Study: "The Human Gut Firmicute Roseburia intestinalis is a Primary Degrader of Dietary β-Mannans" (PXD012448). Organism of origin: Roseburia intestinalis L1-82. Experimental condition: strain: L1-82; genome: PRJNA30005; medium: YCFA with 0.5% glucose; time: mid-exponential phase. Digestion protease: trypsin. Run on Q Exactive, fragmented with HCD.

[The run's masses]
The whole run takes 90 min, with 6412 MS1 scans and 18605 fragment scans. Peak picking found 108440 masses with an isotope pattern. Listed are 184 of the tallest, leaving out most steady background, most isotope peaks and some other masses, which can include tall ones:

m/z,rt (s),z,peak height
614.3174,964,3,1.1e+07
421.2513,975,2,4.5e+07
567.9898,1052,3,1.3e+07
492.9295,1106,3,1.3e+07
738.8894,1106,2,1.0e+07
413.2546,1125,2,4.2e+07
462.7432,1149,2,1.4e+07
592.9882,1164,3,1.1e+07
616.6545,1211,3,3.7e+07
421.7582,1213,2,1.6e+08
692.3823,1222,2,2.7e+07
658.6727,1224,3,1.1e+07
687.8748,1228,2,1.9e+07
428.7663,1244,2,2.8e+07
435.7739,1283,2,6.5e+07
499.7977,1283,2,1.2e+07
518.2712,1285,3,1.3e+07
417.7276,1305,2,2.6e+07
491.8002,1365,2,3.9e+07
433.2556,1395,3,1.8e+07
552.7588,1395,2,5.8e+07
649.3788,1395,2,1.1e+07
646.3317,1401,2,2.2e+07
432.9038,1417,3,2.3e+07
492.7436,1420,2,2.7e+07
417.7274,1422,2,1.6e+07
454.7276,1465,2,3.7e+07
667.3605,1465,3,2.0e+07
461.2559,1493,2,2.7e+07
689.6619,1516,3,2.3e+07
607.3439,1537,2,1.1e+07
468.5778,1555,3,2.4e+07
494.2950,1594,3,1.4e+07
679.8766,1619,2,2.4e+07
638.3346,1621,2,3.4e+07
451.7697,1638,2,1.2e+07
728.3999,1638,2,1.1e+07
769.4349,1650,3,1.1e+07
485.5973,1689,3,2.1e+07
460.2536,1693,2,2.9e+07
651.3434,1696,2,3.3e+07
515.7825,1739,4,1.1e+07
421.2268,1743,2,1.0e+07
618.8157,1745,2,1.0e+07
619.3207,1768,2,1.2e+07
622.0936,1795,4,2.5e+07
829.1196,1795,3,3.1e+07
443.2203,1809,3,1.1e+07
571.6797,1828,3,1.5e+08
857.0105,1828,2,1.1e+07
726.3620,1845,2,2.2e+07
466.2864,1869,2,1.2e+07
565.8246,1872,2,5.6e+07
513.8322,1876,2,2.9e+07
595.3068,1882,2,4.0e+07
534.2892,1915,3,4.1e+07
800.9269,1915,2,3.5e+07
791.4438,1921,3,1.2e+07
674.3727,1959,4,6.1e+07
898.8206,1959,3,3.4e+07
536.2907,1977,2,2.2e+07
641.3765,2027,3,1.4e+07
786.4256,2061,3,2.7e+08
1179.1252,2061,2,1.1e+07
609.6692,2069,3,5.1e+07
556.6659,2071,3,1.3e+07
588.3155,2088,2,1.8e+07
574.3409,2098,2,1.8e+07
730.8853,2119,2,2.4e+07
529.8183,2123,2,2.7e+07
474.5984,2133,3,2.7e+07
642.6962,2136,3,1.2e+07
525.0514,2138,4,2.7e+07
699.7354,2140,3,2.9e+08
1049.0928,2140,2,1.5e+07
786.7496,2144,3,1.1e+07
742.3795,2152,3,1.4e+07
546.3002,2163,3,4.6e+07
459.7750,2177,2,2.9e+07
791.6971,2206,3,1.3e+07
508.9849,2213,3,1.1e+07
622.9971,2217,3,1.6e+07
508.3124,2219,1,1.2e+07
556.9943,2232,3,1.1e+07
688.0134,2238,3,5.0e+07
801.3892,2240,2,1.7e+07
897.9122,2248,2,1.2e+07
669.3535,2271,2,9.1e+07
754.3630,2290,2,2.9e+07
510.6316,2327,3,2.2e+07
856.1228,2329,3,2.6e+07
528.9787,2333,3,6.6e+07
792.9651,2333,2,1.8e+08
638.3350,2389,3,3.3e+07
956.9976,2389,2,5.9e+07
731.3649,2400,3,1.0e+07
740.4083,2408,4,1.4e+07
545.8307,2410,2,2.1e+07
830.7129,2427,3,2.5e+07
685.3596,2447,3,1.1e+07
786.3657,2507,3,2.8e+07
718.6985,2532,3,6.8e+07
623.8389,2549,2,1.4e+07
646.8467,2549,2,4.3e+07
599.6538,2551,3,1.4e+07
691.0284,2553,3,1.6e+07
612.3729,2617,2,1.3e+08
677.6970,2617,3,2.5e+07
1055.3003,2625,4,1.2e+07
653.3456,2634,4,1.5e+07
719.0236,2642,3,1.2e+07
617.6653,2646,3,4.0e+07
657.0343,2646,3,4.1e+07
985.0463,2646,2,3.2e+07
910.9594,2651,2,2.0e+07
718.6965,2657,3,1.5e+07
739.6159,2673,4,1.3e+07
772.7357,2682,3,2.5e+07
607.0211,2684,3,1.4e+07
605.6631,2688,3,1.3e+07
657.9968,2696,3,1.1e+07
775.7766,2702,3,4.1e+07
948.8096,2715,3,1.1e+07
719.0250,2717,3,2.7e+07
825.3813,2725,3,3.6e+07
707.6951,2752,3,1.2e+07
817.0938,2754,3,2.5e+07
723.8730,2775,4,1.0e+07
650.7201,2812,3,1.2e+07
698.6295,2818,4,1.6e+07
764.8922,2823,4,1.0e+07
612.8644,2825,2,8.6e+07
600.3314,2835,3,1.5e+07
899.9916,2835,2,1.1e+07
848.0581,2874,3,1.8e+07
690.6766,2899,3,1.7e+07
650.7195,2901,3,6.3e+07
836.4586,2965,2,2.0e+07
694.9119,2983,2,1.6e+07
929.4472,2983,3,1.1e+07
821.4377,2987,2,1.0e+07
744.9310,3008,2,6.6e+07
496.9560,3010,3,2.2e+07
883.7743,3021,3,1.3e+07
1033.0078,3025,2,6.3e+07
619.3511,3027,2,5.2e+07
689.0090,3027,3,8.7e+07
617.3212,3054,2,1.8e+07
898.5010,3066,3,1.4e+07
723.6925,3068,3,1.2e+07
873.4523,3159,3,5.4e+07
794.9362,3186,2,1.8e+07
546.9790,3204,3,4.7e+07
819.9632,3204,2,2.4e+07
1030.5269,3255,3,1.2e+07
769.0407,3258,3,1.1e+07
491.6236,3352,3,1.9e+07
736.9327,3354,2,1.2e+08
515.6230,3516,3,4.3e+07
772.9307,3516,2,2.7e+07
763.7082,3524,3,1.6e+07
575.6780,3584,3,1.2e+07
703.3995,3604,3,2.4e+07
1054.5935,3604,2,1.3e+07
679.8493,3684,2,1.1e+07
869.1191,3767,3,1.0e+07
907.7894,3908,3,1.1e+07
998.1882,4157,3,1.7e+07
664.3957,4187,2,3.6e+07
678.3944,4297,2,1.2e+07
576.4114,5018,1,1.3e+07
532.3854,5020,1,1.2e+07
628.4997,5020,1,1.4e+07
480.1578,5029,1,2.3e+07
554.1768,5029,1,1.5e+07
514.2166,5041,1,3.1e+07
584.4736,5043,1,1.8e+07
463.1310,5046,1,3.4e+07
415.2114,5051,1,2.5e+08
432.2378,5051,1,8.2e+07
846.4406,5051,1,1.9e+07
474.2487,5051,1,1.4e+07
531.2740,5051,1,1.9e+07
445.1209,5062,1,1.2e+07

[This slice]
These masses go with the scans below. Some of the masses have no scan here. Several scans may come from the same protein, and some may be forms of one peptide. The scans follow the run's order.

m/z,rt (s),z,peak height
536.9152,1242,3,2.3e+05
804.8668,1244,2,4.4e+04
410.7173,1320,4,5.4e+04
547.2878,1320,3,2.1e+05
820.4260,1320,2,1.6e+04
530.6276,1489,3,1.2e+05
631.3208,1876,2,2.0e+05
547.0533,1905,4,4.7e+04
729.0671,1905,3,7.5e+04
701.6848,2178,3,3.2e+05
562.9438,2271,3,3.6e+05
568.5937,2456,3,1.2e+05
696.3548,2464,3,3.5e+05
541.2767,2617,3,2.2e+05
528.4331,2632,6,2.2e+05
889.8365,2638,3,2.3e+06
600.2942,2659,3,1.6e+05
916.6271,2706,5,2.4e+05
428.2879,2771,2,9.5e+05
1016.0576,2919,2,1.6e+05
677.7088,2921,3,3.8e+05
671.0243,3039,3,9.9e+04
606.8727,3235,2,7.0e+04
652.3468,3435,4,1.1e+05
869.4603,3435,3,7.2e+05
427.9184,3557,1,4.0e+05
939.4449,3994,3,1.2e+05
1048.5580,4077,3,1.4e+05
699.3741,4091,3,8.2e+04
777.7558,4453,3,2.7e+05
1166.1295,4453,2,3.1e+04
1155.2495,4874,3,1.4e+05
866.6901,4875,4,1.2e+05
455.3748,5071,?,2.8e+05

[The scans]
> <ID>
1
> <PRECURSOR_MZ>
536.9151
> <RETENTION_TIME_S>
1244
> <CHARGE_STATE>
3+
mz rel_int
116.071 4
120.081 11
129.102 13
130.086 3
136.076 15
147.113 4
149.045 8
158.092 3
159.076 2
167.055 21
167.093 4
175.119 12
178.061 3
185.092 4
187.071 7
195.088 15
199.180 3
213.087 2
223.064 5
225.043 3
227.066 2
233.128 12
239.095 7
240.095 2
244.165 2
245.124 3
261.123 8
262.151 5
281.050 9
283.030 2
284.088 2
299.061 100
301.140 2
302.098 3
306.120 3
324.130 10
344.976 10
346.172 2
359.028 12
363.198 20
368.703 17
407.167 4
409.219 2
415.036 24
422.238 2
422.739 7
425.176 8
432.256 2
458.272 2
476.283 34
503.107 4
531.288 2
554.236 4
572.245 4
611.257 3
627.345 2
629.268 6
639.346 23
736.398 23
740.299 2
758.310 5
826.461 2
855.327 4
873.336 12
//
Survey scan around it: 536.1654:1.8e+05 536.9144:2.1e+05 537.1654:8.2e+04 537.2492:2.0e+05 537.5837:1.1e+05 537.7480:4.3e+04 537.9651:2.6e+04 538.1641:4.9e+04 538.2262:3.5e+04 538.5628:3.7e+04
Match: GHETFGEDPYLTSR
Posterior probability: 0.99
Alternative assignments: -
Fragment ions:
120.081: F immonium
136.076: Y immonium
158.092: y1-NH3
159.076: internal GE-CO
167.093: a2
175.119: y1
185.092: internal DP-CO
187.071: internal GE
195.088: b2
213.087: internal DP
233.128: internal PY-CO
245.124: y2-NH3
261.123: internal PY
262.151: y2
284.088: internal GED-H2O
302.098: internal GED
306.120: b3-H2O
324.130: b3
346.172: y3-NH3
363.198: y3
368.703: y6++
407.167: b4-H2O
425.176: b4
458.272: y4-H2O
476.283: y4
554.236: b5-H2O
572.245: b5
611.257: b6-H2O
629.268: b6
639.346: y5
736.398: y6
740.299: b7-H2O
758.310: b7
855.327: b8-H2O
873.336: b8

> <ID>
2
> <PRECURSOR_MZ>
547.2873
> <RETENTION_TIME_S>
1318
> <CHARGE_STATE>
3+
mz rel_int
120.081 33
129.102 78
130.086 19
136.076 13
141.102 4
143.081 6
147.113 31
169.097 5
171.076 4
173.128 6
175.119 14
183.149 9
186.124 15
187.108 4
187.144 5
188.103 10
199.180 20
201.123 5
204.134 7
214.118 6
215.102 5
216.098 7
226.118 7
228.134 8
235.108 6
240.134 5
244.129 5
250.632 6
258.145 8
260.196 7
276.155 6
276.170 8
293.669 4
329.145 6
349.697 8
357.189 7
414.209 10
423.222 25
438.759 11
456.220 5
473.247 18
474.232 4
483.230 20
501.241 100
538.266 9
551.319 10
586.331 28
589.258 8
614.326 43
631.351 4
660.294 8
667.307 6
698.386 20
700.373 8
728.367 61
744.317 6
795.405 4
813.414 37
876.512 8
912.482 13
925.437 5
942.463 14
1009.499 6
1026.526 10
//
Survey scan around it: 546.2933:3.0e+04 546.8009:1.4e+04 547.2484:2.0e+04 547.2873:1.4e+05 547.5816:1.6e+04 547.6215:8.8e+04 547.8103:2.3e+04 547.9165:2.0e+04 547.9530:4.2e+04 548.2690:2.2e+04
Match: RAEGSINVDFKFEK
Posterior probability: 0.99
Alternative assignments: -
Fragment ions:
120.081: F immonium
129.102: y1-H2O
130.086: y1-NH3
147.113: y1
173.128: internal SI-CO
186.124: internal NV-CO
187.108: internal VD-CO
201.123: internal SI
214.118: internal NV
215.102: internal VD
228.134: internal IN
258.145: y2-H2O
276.155: y2
276.170: internal FK
329.145: internal NVD
349.697: y5++
357.189: b3
414.209: b4
423.222: y3
473.247: a5
483.230: b5-H2O
501.241: b5
538.266: internal DFKF
551.319: y4
586.331: a6
614.326: b6
698.386: y5
700.373: a7
728.367: b7
795.405: y6-H2O
813.414: y6
912.482: y7
925.437: b9-NH3
942.463: b9
1009.499: y8-NH3
1026.526: y8

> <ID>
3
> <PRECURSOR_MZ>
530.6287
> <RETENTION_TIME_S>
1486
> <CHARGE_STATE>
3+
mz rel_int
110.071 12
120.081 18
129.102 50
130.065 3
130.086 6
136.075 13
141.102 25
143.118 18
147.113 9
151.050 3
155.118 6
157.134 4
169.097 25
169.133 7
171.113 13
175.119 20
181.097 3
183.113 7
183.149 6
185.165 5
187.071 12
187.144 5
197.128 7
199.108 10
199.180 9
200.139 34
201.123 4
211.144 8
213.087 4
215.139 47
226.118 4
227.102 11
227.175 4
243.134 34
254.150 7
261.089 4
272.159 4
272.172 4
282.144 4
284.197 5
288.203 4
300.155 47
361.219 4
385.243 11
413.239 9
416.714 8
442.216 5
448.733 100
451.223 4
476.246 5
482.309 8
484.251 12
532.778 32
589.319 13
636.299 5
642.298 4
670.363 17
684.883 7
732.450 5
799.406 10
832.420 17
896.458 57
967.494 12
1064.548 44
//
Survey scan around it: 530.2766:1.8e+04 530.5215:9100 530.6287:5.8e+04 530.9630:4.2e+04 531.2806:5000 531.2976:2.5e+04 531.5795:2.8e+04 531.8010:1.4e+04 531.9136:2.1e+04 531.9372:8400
Match: IEGILPAPESSHAIR
Posterior probability: 0.99
Alternative assignments: -
Fragment ions:
110.071: H immonium
141.102: internal PA-CO
143.118: internal GI-CO
169.097: internal PA
171.113: internal GI
175.119: y1
183.149: internal LP-CO
187.071: internal EG
199.108: internal PE-CO
199.180: internal IL-CO
211.144: internal LP
215.139: a2
227.102: internal PE
227.175: internal IL
243.134: b2
272.159: a3
282.144: b3-H2O
284.197: internal GIL
288.203: y2
300.155: b3
385.243: a4
413.239: b4
448.733: y8++
484.251: y9++
532.778: y10++
589.319: y11++
670.363: y6
799.406: y7
896.458: y8
967.494: y9
1064.548: y10

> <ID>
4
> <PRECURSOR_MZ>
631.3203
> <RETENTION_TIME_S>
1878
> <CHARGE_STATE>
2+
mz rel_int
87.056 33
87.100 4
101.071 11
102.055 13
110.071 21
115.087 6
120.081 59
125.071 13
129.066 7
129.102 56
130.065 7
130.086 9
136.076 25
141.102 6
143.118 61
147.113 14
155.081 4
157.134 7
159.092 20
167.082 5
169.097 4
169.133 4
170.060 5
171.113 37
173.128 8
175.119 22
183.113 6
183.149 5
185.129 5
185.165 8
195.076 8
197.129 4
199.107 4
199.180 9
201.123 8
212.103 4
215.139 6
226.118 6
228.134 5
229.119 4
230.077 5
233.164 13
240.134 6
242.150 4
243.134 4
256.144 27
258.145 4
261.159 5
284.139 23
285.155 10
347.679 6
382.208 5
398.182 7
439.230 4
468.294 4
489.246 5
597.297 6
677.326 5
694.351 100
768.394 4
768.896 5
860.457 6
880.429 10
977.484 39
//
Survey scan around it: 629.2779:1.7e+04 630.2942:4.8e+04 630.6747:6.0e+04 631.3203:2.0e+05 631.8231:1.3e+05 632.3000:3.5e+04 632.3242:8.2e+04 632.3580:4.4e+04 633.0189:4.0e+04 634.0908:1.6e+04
Match: GLNPWPSAYTR
Posterior probability: 0.99
Alternative assignments: -
Fragment ions:
87.056: N immonium
136.076: Y immonium
143.118: a2
159.092: W immonium
171.113: b2
175.119: y1
212.103: internal NP
228.134: internal LN
256.144: internal PW-CO
284.139: internal PW
285.155: b3
347.679: y6++
382.208: b4
398.182: internal NPW
439.230: y3
489.246: y8++
597.297: y5
677.326: y6-NH3
694.351: y6
880.429: y7
977.484: y8

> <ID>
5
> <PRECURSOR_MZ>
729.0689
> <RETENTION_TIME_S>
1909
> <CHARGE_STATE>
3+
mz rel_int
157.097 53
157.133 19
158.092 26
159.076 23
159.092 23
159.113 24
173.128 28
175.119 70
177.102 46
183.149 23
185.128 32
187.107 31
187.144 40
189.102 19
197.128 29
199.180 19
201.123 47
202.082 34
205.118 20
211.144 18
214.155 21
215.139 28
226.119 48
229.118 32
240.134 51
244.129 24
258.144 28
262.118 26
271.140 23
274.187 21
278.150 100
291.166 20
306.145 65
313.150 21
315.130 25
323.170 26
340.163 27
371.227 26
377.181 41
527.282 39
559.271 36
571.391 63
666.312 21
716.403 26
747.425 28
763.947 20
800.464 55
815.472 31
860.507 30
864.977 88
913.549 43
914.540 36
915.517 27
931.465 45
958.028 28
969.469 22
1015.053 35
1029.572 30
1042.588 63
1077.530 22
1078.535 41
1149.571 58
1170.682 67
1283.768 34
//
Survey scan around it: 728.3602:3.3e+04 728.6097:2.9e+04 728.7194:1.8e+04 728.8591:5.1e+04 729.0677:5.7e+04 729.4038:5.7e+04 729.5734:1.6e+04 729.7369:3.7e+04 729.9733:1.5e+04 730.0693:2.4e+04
Match: GVNSVSDDKIKEINDALLVR
Posterior probability: 0.99
Alternative assignments: -
Fragment ions:
157.097: b2
158.092: y1-NH3
175.119: y1
271.140: b3
274.187: y2
340.163: b4-H2O
371.227: internal IKE
571.391: y5
763.947: y13++
800.464: y7
864.977: y15++
913.549: y8
958.028: y17++
1015.053: y18++
1042.588: y9
1170.682: y10
1283.768: y11

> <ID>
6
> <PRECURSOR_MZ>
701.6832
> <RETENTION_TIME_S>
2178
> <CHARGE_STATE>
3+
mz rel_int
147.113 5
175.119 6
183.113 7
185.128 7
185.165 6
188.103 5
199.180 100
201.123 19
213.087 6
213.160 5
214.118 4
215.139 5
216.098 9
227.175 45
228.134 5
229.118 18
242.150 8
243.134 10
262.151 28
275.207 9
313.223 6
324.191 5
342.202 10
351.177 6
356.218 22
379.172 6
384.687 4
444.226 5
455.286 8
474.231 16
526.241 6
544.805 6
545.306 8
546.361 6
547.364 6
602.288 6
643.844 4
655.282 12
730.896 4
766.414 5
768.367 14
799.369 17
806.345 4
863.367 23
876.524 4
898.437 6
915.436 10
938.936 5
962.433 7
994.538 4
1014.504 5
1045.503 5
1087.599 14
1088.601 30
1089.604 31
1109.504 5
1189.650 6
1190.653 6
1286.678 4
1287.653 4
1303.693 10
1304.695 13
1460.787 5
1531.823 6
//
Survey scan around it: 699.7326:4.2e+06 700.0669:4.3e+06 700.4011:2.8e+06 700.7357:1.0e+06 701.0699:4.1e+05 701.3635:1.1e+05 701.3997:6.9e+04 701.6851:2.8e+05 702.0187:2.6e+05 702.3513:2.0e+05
Match: ILPSGHFEIFVGGM[+15.9949]QPDSR
Posterior probability: 0.99
Alternative assignments: -
Fragment ions:
175.119: y1
199.180: a2
214.118: internal VGG
227.175: b2
262.151: y2
379.172: internal PSGH
474.231: y4
526.241: internal PSGHF
602.288: y5
655.282: internal PSGHFE
799.369: y8-CH4SO
806.345: y7
863.367: y8
898.437: y9-CH4SO
938.936: y17++
962.433: y9
994.538: b9
1045.503: y10-CH4SO
1109.504: y10

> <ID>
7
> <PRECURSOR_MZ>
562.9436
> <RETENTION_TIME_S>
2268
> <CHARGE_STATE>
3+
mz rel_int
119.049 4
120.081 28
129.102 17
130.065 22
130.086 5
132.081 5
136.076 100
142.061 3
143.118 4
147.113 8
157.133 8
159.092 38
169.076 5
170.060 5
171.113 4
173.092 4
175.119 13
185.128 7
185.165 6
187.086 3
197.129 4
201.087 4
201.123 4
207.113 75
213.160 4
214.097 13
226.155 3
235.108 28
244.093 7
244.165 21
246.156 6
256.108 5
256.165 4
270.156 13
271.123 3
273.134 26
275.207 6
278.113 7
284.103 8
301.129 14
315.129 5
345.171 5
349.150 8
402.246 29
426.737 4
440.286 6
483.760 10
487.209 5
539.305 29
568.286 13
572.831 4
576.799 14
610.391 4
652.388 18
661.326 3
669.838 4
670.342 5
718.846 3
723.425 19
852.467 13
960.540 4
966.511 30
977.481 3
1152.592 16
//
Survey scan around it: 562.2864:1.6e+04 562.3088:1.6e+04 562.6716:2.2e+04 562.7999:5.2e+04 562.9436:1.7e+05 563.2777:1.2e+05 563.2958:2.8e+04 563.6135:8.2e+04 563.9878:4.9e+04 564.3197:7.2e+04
Match: AYNWWNEALHGVAR
Posterior probability: 0.99
Alternative assignments: -
Fragment ions:
136.076: Y immonium
143.118: internal VA-CO
157.133: internal AL-CO
159.092: W immonium
171.113: internal VA
173.092: internal EA-CO
175.119: y1
185.128: internal AL
201.087: internal EA
207.113: a2
235.108: b2
244.093: internal NE
246.156: y2
270.156: y5++
273.134: internal NW-CO
278.113: internal YN
301.129: internal NW
315.129: internal NEA
349.150: b3
402.246: y4
426.737: y8++
483.760: y9++
487.209: internal NWW
539.305: y5
568.286: y10-NH3++
576.799: y10++
652.388: y6
661.326: y11-NH3++
669.838: y11++
670.342: y11++ isotope
723.425: y7
852.467: y8
966.511: y9
1152.592: y10

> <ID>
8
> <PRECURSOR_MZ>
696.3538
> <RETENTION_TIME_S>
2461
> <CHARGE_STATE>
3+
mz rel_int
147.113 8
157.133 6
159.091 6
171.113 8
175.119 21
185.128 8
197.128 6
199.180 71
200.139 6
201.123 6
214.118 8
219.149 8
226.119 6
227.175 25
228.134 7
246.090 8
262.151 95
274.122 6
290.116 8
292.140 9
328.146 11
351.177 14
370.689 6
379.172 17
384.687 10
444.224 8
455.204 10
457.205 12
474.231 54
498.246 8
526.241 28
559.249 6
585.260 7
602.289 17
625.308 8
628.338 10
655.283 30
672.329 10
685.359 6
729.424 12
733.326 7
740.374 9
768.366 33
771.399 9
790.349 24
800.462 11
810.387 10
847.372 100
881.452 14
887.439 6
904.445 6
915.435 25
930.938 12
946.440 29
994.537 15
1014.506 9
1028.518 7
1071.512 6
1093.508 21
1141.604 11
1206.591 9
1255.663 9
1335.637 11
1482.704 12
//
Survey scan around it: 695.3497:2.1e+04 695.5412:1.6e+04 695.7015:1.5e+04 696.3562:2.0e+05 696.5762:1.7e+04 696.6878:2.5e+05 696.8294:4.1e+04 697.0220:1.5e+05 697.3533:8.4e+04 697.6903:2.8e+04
Against scan 6, the neutral mass is about 15.99 Da lighter. Recurring here: scan 6's b2, b9, y1, y2, y4 and y5. Moved by the same mass, divided by the ion's charge: scan 6's y7 to 790.349, y8 to 847.372, y9 to 946.440, y10 to 1093.508, y17++ to 930.938.
Match: ILPSGHFEIFVGGMQPDSR
Posterior probability: 0.99
Alternative assignments: -
Fragment ions:
175.119: y1
199.180: a2
214.118: internal VGG
226.119: internal QP
227.175: b2
246.090: internal GGM
262.151: y2
379.172: internal PSGH
457.205: y4-NH3
474.231: y4
526.241: internal PSGHF
585.260: y5-NH3
602.289: y5
655.283: internal PSGHFE
733.326: y6
790.349: y7
810.387: y14++
847.372: y8
881.452: b8
904.445: b17-H2O++
930.938: y17++
946.440: y9
994.537: b9
1093.508: y10
1141.604: b10
1206.591: y11
1335.637: y12
1482.704: y13
Probably mixed in: AAM[+15.9949]LAIMNPDDKAGLEAALR, charge 3, m/z 696.36; its peaks: b3 290.116, y7 729.424, y8 800.462, y12 1255.663

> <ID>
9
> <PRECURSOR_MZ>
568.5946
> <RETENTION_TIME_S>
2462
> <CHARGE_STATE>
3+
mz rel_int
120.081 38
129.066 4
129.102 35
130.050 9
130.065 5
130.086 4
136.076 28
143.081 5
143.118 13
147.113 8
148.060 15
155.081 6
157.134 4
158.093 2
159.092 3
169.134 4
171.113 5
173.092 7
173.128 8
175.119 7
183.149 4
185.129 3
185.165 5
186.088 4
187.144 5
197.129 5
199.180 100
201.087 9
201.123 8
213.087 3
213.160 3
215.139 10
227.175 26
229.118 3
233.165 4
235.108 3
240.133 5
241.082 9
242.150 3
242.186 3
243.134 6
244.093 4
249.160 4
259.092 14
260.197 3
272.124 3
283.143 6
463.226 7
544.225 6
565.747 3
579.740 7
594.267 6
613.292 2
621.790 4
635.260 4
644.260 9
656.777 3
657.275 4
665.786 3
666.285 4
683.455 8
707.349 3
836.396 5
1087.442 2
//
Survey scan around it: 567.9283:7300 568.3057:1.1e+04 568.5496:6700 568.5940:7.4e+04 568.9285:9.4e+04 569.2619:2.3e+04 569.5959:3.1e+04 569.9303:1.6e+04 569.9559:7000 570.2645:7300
Match: none found

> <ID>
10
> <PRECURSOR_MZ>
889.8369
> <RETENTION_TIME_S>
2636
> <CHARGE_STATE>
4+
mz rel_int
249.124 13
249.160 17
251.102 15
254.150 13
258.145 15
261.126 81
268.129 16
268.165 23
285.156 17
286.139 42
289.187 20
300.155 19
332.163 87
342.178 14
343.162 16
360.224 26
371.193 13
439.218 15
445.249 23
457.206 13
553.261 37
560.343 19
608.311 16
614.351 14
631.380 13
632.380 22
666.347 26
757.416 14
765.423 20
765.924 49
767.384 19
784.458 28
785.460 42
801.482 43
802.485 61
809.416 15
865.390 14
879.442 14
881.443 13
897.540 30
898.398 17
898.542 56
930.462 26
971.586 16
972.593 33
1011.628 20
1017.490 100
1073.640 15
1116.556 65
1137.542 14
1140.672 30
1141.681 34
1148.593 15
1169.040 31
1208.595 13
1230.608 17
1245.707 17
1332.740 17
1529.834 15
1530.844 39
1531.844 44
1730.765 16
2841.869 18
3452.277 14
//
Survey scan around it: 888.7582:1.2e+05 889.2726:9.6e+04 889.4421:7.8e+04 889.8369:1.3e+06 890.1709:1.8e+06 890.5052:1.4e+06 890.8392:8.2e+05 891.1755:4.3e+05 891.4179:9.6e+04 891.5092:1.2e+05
Match: no peptide assigned
Seems to contain ions of: GLLKEGSVIIEPTSGNTGIGLASIAAAK, charge 3, m/z 889.84; its peaks: y3 289.187, y4 360.224, y6 560.343, y7 631.380, b8 784.458, y9 801.482, b9 897.540, y11 971.586

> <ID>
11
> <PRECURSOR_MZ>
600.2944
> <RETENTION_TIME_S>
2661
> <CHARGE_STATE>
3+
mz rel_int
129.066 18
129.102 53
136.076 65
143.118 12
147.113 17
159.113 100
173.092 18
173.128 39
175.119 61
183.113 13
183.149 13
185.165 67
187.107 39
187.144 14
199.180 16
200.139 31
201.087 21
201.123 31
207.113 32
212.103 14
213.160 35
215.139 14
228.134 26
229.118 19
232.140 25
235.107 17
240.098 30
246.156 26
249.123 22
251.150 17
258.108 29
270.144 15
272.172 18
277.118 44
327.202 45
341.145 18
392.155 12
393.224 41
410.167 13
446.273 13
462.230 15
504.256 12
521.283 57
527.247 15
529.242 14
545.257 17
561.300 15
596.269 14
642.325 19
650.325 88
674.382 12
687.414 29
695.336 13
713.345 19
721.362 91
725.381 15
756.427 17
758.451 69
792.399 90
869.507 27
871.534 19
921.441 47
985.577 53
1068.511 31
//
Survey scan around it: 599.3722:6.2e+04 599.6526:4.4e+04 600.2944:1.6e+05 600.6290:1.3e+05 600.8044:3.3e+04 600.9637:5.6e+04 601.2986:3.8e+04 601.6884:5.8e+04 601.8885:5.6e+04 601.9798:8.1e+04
Match: SVEQTSVFEAAEQFAR
Posterior probability: 0.99
Alternative assignments: -
Fragment ions:
159.113: a2
175.119: y1
187.107: b2
246.156: y2
393.224: y3
504.256: y4-NH3
521.283: y4
527.247: b5-H2O
545.257: b5
650.325: y5
713.345: b7-H2O
721.362: y6
792.399: y7
921.441: y8
1068.511: y9
Probably mixed in: VINIAQIITRG, charge 2, m/z 599.37; its peaks: b2 213.160, y2 232.140, b3 327.202, y4 446.273, y6 687.414, y7 758.451, y8 871.534, y9 985.577

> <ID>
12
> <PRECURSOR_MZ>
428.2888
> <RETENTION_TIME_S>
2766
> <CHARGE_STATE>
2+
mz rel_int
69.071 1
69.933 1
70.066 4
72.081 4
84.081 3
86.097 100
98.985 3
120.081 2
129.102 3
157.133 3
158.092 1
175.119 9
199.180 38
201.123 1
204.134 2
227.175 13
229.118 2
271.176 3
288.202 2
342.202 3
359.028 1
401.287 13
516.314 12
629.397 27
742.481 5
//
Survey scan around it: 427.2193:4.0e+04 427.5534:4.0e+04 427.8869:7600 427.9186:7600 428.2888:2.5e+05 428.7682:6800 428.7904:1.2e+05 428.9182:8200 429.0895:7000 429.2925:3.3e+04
Match: LLIDILR
Posterior probability: 0.98
Alternative assignments: -
Fragment ions:
86.097: L/I immonium
158.092: y1-NH3
175.119: y1
199.180: a2
201.123: internal ID-CO
227.175: b2
229.118: internal ID
271.176: y2-NH3
288.202: y2
342.202: internal LID
401.287: y3
516.314: y4
629.397: y5
742.481: y6

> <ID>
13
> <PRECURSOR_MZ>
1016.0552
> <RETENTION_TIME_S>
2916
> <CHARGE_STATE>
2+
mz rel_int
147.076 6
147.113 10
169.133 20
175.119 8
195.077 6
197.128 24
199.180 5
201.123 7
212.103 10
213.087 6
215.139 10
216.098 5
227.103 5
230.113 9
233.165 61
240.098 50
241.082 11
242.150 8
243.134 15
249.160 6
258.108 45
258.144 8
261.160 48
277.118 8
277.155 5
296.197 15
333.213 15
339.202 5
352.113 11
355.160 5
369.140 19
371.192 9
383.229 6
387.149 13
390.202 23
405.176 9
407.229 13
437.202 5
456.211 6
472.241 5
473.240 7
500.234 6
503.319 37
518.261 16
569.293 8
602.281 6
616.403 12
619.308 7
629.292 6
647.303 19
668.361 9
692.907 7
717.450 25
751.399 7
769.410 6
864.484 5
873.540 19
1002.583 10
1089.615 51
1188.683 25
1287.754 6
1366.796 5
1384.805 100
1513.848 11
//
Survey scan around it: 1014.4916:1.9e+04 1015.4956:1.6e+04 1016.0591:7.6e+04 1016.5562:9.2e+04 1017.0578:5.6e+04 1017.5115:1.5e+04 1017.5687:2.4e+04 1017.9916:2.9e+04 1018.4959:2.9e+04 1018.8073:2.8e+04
Match: FLEQEPVVSEGVTIGLSVK
Posterior probability: 0.99
Alternative assignments: -
Fragment ions:
147.113: y1
169.133: internal PV-CO
197.128: internal PV
201.123: internal VT
215.139: internal TI
227.103: internal EP
230.113: internal EQ-CO
233.165: a2
240.098: internal EQ-H2O
243.134: internal LE
258.108: internal EQ
258.144: internal GVT
261.160: b2
296.197: internal PVV
333.213: y3
355.160: internal QEP
369.140: internal EQE-H2O
371.192: internal LEQ
383.229: internal PVVS
387.149: internal EQE
390.202: b3
500.234: internal LEQE
503.319: y5
518.261: b4
569.293: internal PVVSEG
616.403: y6
619.308: a5
629.292: b5-H2O
647.303: b5
692.907: y14++
717.450: y7
873.540: y9
1002.583: y10
1089.615: y11
1188.683: y12
1287.754: y13
1366.796: y14-H2O
1384.805: y14
1513.848: y15

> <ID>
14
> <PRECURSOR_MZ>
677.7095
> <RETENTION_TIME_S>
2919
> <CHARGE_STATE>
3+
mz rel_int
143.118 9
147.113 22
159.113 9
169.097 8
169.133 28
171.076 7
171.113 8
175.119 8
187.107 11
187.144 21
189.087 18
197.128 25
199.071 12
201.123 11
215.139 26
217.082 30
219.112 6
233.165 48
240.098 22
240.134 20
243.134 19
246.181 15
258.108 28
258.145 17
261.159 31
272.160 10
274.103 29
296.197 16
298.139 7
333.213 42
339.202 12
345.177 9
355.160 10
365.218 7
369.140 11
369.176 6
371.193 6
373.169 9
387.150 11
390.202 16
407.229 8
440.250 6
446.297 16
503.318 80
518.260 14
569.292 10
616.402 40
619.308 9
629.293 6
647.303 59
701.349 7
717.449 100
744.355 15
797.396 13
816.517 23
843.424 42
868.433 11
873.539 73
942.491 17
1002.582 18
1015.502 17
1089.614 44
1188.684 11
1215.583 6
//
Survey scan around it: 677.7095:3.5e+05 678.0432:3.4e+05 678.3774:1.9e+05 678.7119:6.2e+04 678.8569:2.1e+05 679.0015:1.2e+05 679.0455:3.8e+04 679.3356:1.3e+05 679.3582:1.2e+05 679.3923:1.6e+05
Same neutral mass as scan 13, at another charge and at about the same time. The peaks in common include that scan's y3, y5, y6, y7, y9, y10, y11 and y12.
Match: FLEQEPVVSEGVTIGLSVK
Posterior probability: 0.99
Alternative assignments: -
Fragment ions:
143.118: internal IG-CO
147.113: y1
159.113: internal VS-CO
169.097: internal VS-H2O
169.133: internal PV-CO
171.113: internal IG
187.107: internal VS
189.087: internal SE-CO
197.128: internal PV
199.071: internal SE-H2O
201.123: internal VT
215.139: y4-NH3++
217.082: internal SE
233.165: a2
240.098: internal EQ-H2O
240.134: internal GVT-H2O
243.134: internal LE
246.181: y2
258.108: internal EQ
258.145: internal GVT
261.159: b2
272.160: internal TIG
274.103: internal SEG
296.197: internal PVV
333.213: y3
355.160: internal QEP
369.140: internal EQE-H2O
371.193: internal LEQ
373.169: internal VSEG
387.150: internal EQE
390.202: b3
446.297: y4
503.318: y5
518.260: b4
569.292: internal PVVSEG
616.402: y6
619.308: a5
629.293: b5-H2O
647.303: b5
717.449: y7
744.355: b6
816.517: y8
843.424: b7
873.539: y9
942.491: b8
1002.582: y10
1089.614: y11
1188.684: y12
1215.583: b11

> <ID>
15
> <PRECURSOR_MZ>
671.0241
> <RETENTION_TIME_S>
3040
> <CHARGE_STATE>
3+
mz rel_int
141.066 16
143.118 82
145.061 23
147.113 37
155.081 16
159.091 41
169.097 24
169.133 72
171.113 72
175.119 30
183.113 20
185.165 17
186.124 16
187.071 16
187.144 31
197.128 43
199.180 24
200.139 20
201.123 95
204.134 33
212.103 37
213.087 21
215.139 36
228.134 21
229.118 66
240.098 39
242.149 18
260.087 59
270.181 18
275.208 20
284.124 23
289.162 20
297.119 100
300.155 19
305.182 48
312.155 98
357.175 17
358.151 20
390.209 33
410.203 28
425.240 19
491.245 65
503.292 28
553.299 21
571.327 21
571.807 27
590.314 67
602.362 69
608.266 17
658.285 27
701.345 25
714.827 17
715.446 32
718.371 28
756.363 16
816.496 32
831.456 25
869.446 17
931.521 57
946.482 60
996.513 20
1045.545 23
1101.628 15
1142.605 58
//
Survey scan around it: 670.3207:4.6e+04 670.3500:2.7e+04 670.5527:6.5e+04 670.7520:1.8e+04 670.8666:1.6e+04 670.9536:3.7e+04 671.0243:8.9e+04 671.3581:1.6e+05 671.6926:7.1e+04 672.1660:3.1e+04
Match: not identified

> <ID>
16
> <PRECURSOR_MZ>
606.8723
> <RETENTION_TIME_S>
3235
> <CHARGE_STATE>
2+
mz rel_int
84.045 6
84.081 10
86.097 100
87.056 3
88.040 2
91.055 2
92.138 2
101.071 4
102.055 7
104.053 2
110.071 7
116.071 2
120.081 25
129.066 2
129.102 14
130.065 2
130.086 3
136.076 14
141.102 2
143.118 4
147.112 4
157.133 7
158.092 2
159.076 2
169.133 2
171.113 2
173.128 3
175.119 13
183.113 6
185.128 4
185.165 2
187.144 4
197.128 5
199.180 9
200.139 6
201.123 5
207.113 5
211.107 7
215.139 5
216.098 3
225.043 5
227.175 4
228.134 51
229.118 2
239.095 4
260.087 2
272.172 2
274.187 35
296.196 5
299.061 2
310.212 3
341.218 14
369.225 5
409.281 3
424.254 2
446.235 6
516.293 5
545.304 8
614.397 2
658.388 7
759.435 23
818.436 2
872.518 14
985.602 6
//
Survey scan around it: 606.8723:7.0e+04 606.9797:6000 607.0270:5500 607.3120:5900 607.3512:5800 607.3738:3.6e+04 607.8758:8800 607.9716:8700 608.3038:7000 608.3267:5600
Match: LNLLTLVGDVR
Posterior probability: 0.99
Alternative assignments: -
Fragment ions:
86.097: L/I immonium
87.056: N immonium
88.040: D immonium
158.092: y1-NH3
175.119: y1
187.144: internal LT-CO
197.128: internal LT-H2O
199.180: internal LL-CO
200.139: a2
211.107: b2-NH3
215.139: internal LT
227.175: internal LL
228.134: b2
274.187: y2
341.218: b3
446.235: y4
545.304: y5
658.388: y6
759.435: y7
872.518: y8
985.602: y9

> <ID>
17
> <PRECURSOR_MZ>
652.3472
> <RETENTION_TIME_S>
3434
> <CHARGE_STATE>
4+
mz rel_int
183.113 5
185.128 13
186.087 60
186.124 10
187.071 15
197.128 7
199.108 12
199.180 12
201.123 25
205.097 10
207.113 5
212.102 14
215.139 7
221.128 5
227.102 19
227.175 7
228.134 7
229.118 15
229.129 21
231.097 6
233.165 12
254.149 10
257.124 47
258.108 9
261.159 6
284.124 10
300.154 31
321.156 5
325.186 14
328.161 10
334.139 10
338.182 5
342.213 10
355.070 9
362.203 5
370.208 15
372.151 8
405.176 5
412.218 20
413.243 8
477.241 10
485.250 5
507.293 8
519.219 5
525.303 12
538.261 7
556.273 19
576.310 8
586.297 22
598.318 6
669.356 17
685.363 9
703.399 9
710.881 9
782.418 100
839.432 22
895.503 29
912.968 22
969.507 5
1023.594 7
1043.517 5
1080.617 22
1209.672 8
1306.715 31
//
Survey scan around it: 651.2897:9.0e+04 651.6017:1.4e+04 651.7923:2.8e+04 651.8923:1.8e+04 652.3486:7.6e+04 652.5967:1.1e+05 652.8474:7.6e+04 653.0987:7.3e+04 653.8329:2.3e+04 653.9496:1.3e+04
Match: GGAAIADILFGEANPEGKLPVTFYR
Posterior probability: 0.99
Alternative assignments: -
Fragment ions:
183.113: internal VT-H2O
185.128: internal AI
186.087: b3
186.124: internal GK
187.071: internal AD
197.128: internal PV
199.108: internal PE-CO
199.180: internal IL-CO
201.123: internal VT
205.097: internal FG
212.102: internal NP
227.102: internal PE
227.175: internal IL
229.118: internal DI
229.129: a4
233.165: internal LF-CO
257.124: b4
258.108: internal GEA
261.159: internal LF
284.124: internal PEG
300.154: internal IAD
321.156: y2-NH3
334.139: internal FGE
338.182: y2
342.213: a5
370.208: b5
372.151: internal GEAN
405.176: internal FGEA
412.218: internal PEGK
485.250: y3
525.303: internal PEGKL
538.261: b7-H2O
556.273: b7
586.297: y4
669.356: b8
685.363: y5
710.881: y12++
782.418: y6
839.432: y15++
895.503: y7
969.507: y17++
1023.594: y8
1080.617: y9
1209.672: y10
1306.715: y11

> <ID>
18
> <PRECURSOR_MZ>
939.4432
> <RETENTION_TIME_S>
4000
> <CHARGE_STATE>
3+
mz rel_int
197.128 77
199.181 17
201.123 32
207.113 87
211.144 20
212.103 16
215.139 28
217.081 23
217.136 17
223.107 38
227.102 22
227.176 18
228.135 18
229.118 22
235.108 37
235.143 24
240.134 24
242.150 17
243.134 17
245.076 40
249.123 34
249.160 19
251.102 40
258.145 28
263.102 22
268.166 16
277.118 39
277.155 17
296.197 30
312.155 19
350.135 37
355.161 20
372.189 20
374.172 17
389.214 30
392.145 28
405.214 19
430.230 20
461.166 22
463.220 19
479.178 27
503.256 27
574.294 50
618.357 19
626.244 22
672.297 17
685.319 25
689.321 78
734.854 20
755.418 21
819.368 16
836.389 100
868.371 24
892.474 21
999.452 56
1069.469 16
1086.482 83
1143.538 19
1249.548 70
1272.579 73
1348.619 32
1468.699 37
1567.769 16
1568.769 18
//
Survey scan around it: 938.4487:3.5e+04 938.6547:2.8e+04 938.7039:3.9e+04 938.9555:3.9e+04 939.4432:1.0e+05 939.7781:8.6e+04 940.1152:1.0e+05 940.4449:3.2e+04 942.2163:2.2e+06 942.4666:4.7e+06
Match: SFDEFLEKFEPVVYSYFDANNQK
Posterior probability: 0.99
Alternative assignments: -
Fragment ions:
197.128: internal PV
207.113: a2
215.139: internal LE-CO
217.081: internal DE-CO
223.107: internal YS-CO
227.102: internal EP
235.108: b2
243.134: internal LE
245.076: internal DE
249.123: internal EF-CO
251.102: internal YS
258.145: y2-NH3
263.102: internal FD
277.118: internal EF
296.197: internal PVV
350.135: b3
372.189: y3-NH3
374.172: internal FEP
389.214: y3
392.145: internal FDE
405.214: internal EKF
461.166: b4-H2O
479.178: b4
503.256: y4
574.294: y5
626.244: b5
672.297: y6-NH3
685.319: b11++
689.321: y6
734.854: b12++
819.368: y7-NH3
836.389: y7
868.371: b7
999.452: y8
1086.482: y9
1143.538: b9
1249.548: y10
1272.579: b10
1348.619: y11
1468.699: b12
1567.769: b13
1568.769: b13 isotope

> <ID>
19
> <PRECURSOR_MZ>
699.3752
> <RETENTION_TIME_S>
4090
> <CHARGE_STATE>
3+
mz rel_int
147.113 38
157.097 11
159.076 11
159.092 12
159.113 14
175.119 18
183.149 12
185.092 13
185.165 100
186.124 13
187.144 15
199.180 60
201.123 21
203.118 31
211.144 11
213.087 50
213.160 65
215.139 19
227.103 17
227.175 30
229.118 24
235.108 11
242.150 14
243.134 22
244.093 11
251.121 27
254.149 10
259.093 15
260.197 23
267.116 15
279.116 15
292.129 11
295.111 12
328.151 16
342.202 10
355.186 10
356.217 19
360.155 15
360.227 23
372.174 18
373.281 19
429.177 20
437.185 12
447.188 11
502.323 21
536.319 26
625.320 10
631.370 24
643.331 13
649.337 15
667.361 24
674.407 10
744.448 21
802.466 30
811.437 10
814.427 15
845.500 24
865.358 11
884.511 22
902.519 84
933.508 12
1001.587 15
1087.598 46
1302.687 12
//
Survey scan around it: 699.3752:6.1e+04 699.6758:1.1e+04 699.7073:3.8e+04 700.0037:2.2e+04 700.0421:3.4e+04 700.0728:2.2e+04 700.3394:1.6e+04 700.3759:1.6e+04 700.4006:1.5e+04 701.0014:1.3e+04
Match: VIFMGTPDFSVGTLEEIIK
Posterior probability: 0.99
Alternative assignments: -
Fragment ions:
147.113: y1
185.165: a2
187.144: y3++
213.160: b2
260.197: y2
356.217: internal EII
360.155: internal PDF
360.227: b3
372.174: internal LEE
373.281: y3
437.185: internal FMGT
447.188: internal PDFS
502.323: y4
631.370: y5
649.337: b6
744.448: y6
845.500: y7
884.511: y8-H2O
902.519: y8
1001.587: y9

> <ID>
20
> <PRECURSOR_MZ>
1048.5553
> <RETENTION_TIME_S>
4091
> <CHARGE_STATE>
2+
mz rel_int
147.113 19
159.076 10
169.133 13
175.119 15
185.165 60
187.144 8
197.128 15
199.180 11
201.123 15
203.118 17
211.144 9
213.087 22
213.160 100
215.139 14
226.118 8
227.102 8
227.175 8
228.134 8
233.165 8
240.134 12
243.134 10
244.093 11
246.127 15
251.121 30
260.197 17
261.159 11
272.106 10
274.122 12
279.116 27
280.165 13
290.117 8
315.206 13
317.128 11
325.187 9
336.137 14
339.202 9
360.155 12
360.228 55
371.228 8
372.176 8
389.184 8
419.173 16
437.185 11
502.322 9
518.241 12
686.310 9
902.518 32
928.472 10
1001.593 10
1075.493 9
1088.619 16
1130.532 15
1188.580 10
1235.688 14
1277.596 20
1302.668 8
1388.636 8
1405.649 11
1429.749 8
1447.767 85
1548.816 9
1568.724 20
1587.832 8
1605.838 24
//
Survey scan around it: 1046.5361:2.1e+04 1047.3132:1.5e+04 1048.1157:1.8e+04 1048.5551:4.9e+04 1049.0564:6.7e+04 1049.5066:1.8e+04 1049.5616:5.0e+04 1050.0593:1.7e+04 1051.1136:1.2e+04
Same neutral mass as scan 19, at another charge and at about the same time. Shared peaks include that scan's b2, b3, y1, y2, y4, y8 and y9.
Match: VIFMGTPDFSVGTLEEIIK
Posterior probability: 0.99
Alternative assignments: -
Fragment ions:
147.113: y1
159.076: internal GT
185.165: a2
187.144: internal TL-CO
197.128: internal TL-H2O
199.180: internal II-CO
213.087: internal PD
213.160: b2
215.139: internal TL
227.175: internal II
233.165: internal IF-CO
243.134: internal LE
251.121: internal FM-CO
260.197: y2
261.159: internal IF
272.106: internal MGT-H2O
279.116: internal FM
290.117: internal MGT
336.137: internal FMG
360.155: internal PDF
360.228: b3
371.228: internal VGTL
372.176: internal LEE
437.185: internal FMGT
502.322: y4
902.518: y8
1001.593: y9
1088.619: y10
1235.688: y11
1429.749: y13-H2O
1447.767: y13
1548.816: y14
1587.832: y15-H2O
1605.838: y15

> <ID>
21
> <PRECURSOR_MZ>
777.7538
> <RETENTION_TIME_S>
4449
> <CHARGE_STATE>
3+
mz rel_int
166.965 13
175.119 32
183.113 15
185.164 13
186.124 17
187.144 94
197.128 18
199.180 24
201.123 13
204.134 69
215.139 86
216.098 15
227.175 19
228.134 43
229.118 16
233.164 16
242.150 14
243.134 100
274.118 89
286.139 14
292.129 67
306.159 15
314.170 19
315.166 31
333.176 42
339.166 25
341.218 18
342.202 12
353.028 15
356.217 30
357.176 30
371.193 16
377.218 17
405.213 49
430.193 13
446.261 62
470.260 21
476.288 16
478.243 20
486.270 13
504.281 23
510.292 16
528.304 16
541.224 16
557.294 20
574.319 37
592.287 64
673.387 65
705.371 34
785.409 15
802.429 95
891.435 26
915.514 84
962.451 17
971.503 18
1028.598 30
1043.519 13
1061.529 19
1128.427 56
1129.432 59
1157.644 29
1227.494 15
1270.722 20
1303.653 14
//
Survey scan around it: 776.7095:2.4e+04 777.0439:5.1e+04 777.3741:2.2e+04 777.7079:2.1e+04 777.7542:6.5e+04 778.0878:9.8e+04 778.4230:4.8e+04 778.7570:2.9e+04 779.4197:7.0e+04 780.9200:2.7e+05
Match: GSFLVQTGDGVLELLEVQLEGK
Posterior probability: 0.99
Alternative assignments: -
Fragment ions:
186.124: y2-H2O
199.180: internal LL-CO
201.123: internal EV-CO
204.134: y2
215.139: internal LE-CO
227.175: internal LL
228.134: internal VQ
229.118: internal EV
242.150: internal QL
243.134: internal LE
274.118: b3-H2O
292.129: b3
315.166: y3-H2O
333.176: y3
339.166: internal EVQ-H2O
341.218: internal LVQ
342.202: internal VLE
356.217: internal LEL
357.176: internal EVQ
371.193: internal QLE
377.218: a4
405.213: b4
446.261: y4
470.260: internal LEVQ
476.288: a5
486.270: b5-H2O
504.281: b5
557.294: y5-NH3
574.319: y5
673.387: y6
785.409: y7-NH3
802.429: y7
915.514: y8
962.451: b10
1028.598: y9
1043.519: b11-H2O
1061.529: b11
1157.644: y10
1270.722: y11
1303.653: b13

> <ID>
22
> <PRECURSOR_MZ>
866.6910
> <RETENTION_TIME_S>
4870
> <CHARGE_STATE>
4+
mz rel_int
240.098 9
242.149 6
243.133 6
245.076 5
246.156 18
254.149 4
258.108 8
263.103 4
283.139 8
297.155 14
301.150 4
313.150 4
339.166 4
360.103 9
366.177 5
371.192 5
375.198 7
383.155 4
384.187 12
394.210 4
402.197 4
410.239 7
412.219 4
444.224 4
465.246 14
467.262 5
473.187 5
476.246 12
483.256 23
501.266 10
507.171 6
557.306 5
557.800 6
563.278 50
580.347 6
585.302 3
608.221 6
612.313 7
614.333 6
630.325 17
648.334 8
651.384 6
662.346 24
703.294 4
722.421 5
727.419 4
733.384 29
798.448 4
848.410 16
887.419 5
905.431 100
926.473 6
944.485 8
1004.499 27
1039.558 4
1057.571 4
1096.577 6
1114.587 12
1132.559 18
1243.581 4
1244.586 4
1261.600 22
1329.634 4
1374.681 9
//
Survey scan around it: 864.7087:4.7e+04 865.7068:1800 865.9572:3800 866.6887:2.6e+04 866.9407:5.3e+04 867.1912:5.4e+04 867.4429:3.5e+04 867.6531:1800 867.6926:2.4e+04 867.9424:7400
Match: AGTATVFPQAIGLAATFDEDLLEQVGDAVSTEAR
Posterior probability: 0.99
Alternative assignments: -
Fragment ions:
240.098: internal EQ-H2O
242.149: internal AIG
243.133: internal LE
245.076: internal DE
246.156: y2
258.108: internal EQ
263.103: internal FD
283.139: b4-H2O
297.155: internal PQA
301.150: b4
360.103: internal DED
371.192: internal LEQ
375.198: y3
384.187: b5-H2O
402.197: b5
410.239: internal PQAI
444.224: internal FPQA
467.262: internal PQAIG
473.187: internal DEDL
476.246: y4
483.256: b6-H2O
501.266: b6
507.171: internal FDED
563.278: y5
580.347: internal PQAIGL
630.325: b7-H2O
648.334: b7
662.346: y6
733.384: y7
848.410: y8
887.419: y9-H2O
905.431: y9
926.473: b10-H2O
944.485: b10
1004.499: y10
1039.558: b11-H2O
1057.571: b11
1096.577: b12-H2O
1114.587: b12
1132.559: y11
1243.581: y12-H2O
1244.586: y12-H2O isotope
1261.600: y12
1374.681: y13

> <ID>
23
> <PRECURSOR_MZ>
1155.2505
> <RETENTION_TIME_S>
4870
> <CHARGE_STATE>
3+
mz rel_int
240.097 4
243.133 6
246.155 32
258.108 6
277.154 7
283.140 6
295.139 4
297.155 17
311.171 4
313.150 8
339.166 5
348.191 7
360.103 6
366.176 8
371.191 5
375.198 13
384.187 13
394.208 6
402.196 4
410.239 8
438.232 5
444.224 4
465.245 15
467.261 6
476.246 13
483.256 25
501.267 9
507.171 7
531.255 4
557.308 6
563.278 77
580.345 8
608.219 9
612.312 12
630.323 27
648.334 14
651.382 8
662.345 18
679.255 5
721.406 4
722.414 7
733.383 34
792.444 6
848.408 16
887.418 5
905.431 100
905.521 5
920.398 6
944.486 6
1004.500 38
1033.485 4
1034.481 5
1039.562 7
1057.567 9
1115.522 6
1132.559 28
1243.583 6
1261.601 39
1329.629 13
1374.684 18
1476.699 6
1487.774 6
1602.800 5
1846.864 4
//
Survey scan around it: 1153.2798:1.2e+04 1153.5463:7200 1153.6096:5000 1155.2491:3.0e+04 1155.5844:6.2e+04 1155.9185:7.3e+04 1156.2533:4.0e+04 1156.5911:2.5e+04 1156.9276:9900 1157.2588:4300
The same neutral mass as scan 22, at another charge and at about the same time. Shared peaks include scan 22's y6, y7, y8, y9, y10, y11, y12 and y13.
Match: AGTATVFPQAIGLAATFDEDLLEQVGDAVSTEAR
Posterior probability: 0.99
Alternative assignments: -
Fragment ions:
240.097: internal EQ-H2O
243.133: internal LE
246.155: y2
258.108: internal EQ
283.140: b4-H2O
297.155: internal PQA
348.191: internal TVF
360.103: internal DED
371.191: internal LEQ
375.198: y3
384.187: b5-H2O
402.196: b5
410.239: internal PQAI
444.224: internal FPQA
467.261: internal PQAIG
476.246: y4
483.256: b6-H2O
501.267: b6
507.171: internal FDED
563.278: y5
580.345: internal PQAIGL
630.323: b7-H2O
648.334: b7
662.345: y6
733.383: y7
848.408: y8
887.418: y9-H2O
905.431: y9
944.486: b10
1004.500: y10
1039.562: b11-H2O
1057.567: b11
1115.522: y11-NH3
1132.559: y11
1243.583: y12-H2O
1261.601: y12
1374.684: y13
1487.774: y14
1602.800: y15
1846.864: y17

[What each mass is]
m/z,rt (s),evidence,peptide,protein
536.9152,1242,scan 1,GHETFGEDPYLTSR,Glycosyl hydrolase family 3 C-terminal domain protein (C7GE50)
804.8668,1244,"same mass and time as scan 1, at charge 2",GHETFGEDPYLTSR,Glycosyl hydrolase family 3 C-terminal domain protein (C7GE50)
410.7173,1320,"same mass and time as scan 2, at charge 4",RAEGSINVDFKFEK,Uncharacterized protein (C7GEF1)
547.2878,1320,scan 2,RAEGSINVDFKFEK,Uncharacterized protein (C7GEF1)
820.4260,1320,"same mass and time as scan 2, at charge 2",RAEGSINVDFKFEK,Uncharacterized protein (C7GEF1)
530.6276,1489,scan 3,IEGILPAPESSHAIR,Tryptophan synthase beta chain (C7G9Y7)
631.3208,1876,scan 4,GLNPWPSAYTR,fmt
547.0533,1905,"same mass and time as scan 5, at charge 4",GVNSVSDDKIKEINDALLVR,Uncharacterized protein (C7GEF1)
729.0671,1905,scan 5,GVNSVSDDKIKEINDALLVR,Uncharacterized protein (C7GEF1)
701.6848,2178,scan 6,ILPSGHFEIFVGGM[+15.9949]QPDSR,Glycosyl hydrolase family 3 C-terminal domain protein (C7GE50)
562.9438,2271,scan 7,AYNWWNEALHGVAR,Glycosyl hydrolase family 3 C-terminal domain protein (C7GE50)
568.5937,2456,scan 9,unlabelled,-
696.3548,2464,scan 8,ILPSGHFEIFVGGMQPDSR,Glycosyl hydrolase family 3 C-terminal domain protein (C7GE50)
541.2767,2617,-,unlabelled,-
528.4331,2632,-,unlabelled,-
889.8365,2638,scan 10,unlabelled,-
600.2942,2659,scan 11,SVEQTSVFEAAEQFAR,Tryptophan synthase beta chain (C7G9Y7)
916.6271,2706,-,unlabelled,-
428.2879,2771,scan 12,LLIDILR,Glycosyl hydrolase family 3 C-terminal domain protein (C7GE50)
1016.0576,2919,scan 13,FLEQEPVVSEGVTIGLSVK,Glycosyl hydrolase family 3 C-terminal domain protein (C7GE50)
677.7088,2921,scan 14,FLEQEPVVSEGVTIGLSVK,Glycosyl hydrolase family 3 C-terminal domain protein (C7GE50)
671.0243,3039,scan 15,unlabelled,-
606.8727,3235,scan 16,LNLLTLVGDVR,Uncharacterized protein (C7GEF1)
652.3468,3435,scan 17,GGAAIADILFGEANPEGKLPVTFYR,Glycosyl hydrolase family 3 C-terminal domain protein (C7GE50)
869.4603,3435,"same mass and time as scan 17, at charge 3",GGAAIADILFGEANPEGKLPVTFYR,Glycosyl hydrolase family 3 C-terminal domain protein (C7GE50)
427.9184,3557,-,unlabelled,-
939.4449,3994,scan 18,SFDEFLEKFEPVVYSYFDANNQK,Uncharacterized protein (C7GEF1)
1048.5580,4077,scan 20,VIFMGTPDFSVGTLEEIIK,fmt
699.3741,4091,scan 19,VIFMGTPDFSVGTLEEIIK,fmt
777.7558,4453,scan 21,GSFLVQTGDGVLELLEVQLEGK,fmt
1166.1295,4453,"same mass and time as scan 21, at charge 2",GSFLVQTGDGVLELLEVQLEGK,fmt
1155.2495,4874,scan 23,AGTATVFPQAIGLAATFDEDLLEQVGDAVSTEAR,Glycosyl hydrolase family 3 C-terminal domain protein (C7GE50)
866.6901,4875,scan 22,AGTATVFPQAIGLAATFDEDLLEQVGDAVSTEAR,Glycosyl hydrolase family 3 C-terminal domain protein (C7GE50)
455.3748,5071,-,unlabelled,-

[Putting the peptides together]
- Scans 1, 6, 7, 8, 12, 13, 14, 17, 22 and 23: 7 peptides of Glycosyl hydrolase family 3 C-terminal domain protein (xyl3A_2, C7GE50). These scans cover residues 47-94, 130-143, 229-235, 529-553, 598-616 and 678-696 of its 710 residues.
- Scans 2, 5, 16 and 18: 4 peptides of Uncharacterized protein (RIL182_02787, C7GEF1). These scans cover residues 21-74 and 113-126 of its 726 residues.
- Scans 3 and 11: 2 peptides of Tryptophan synthase beta chain (trpB_2, C7G9Y7). These scans cover residues 365-395 of its 457 residues.
- Scans 4, 19, 20 and 21: 3 peptides of Methionyl-tRNA formyltransferase (fmt, C7GGL0). These scans cover residues 3-21, 226-236 and 267-288 of its 311 residues.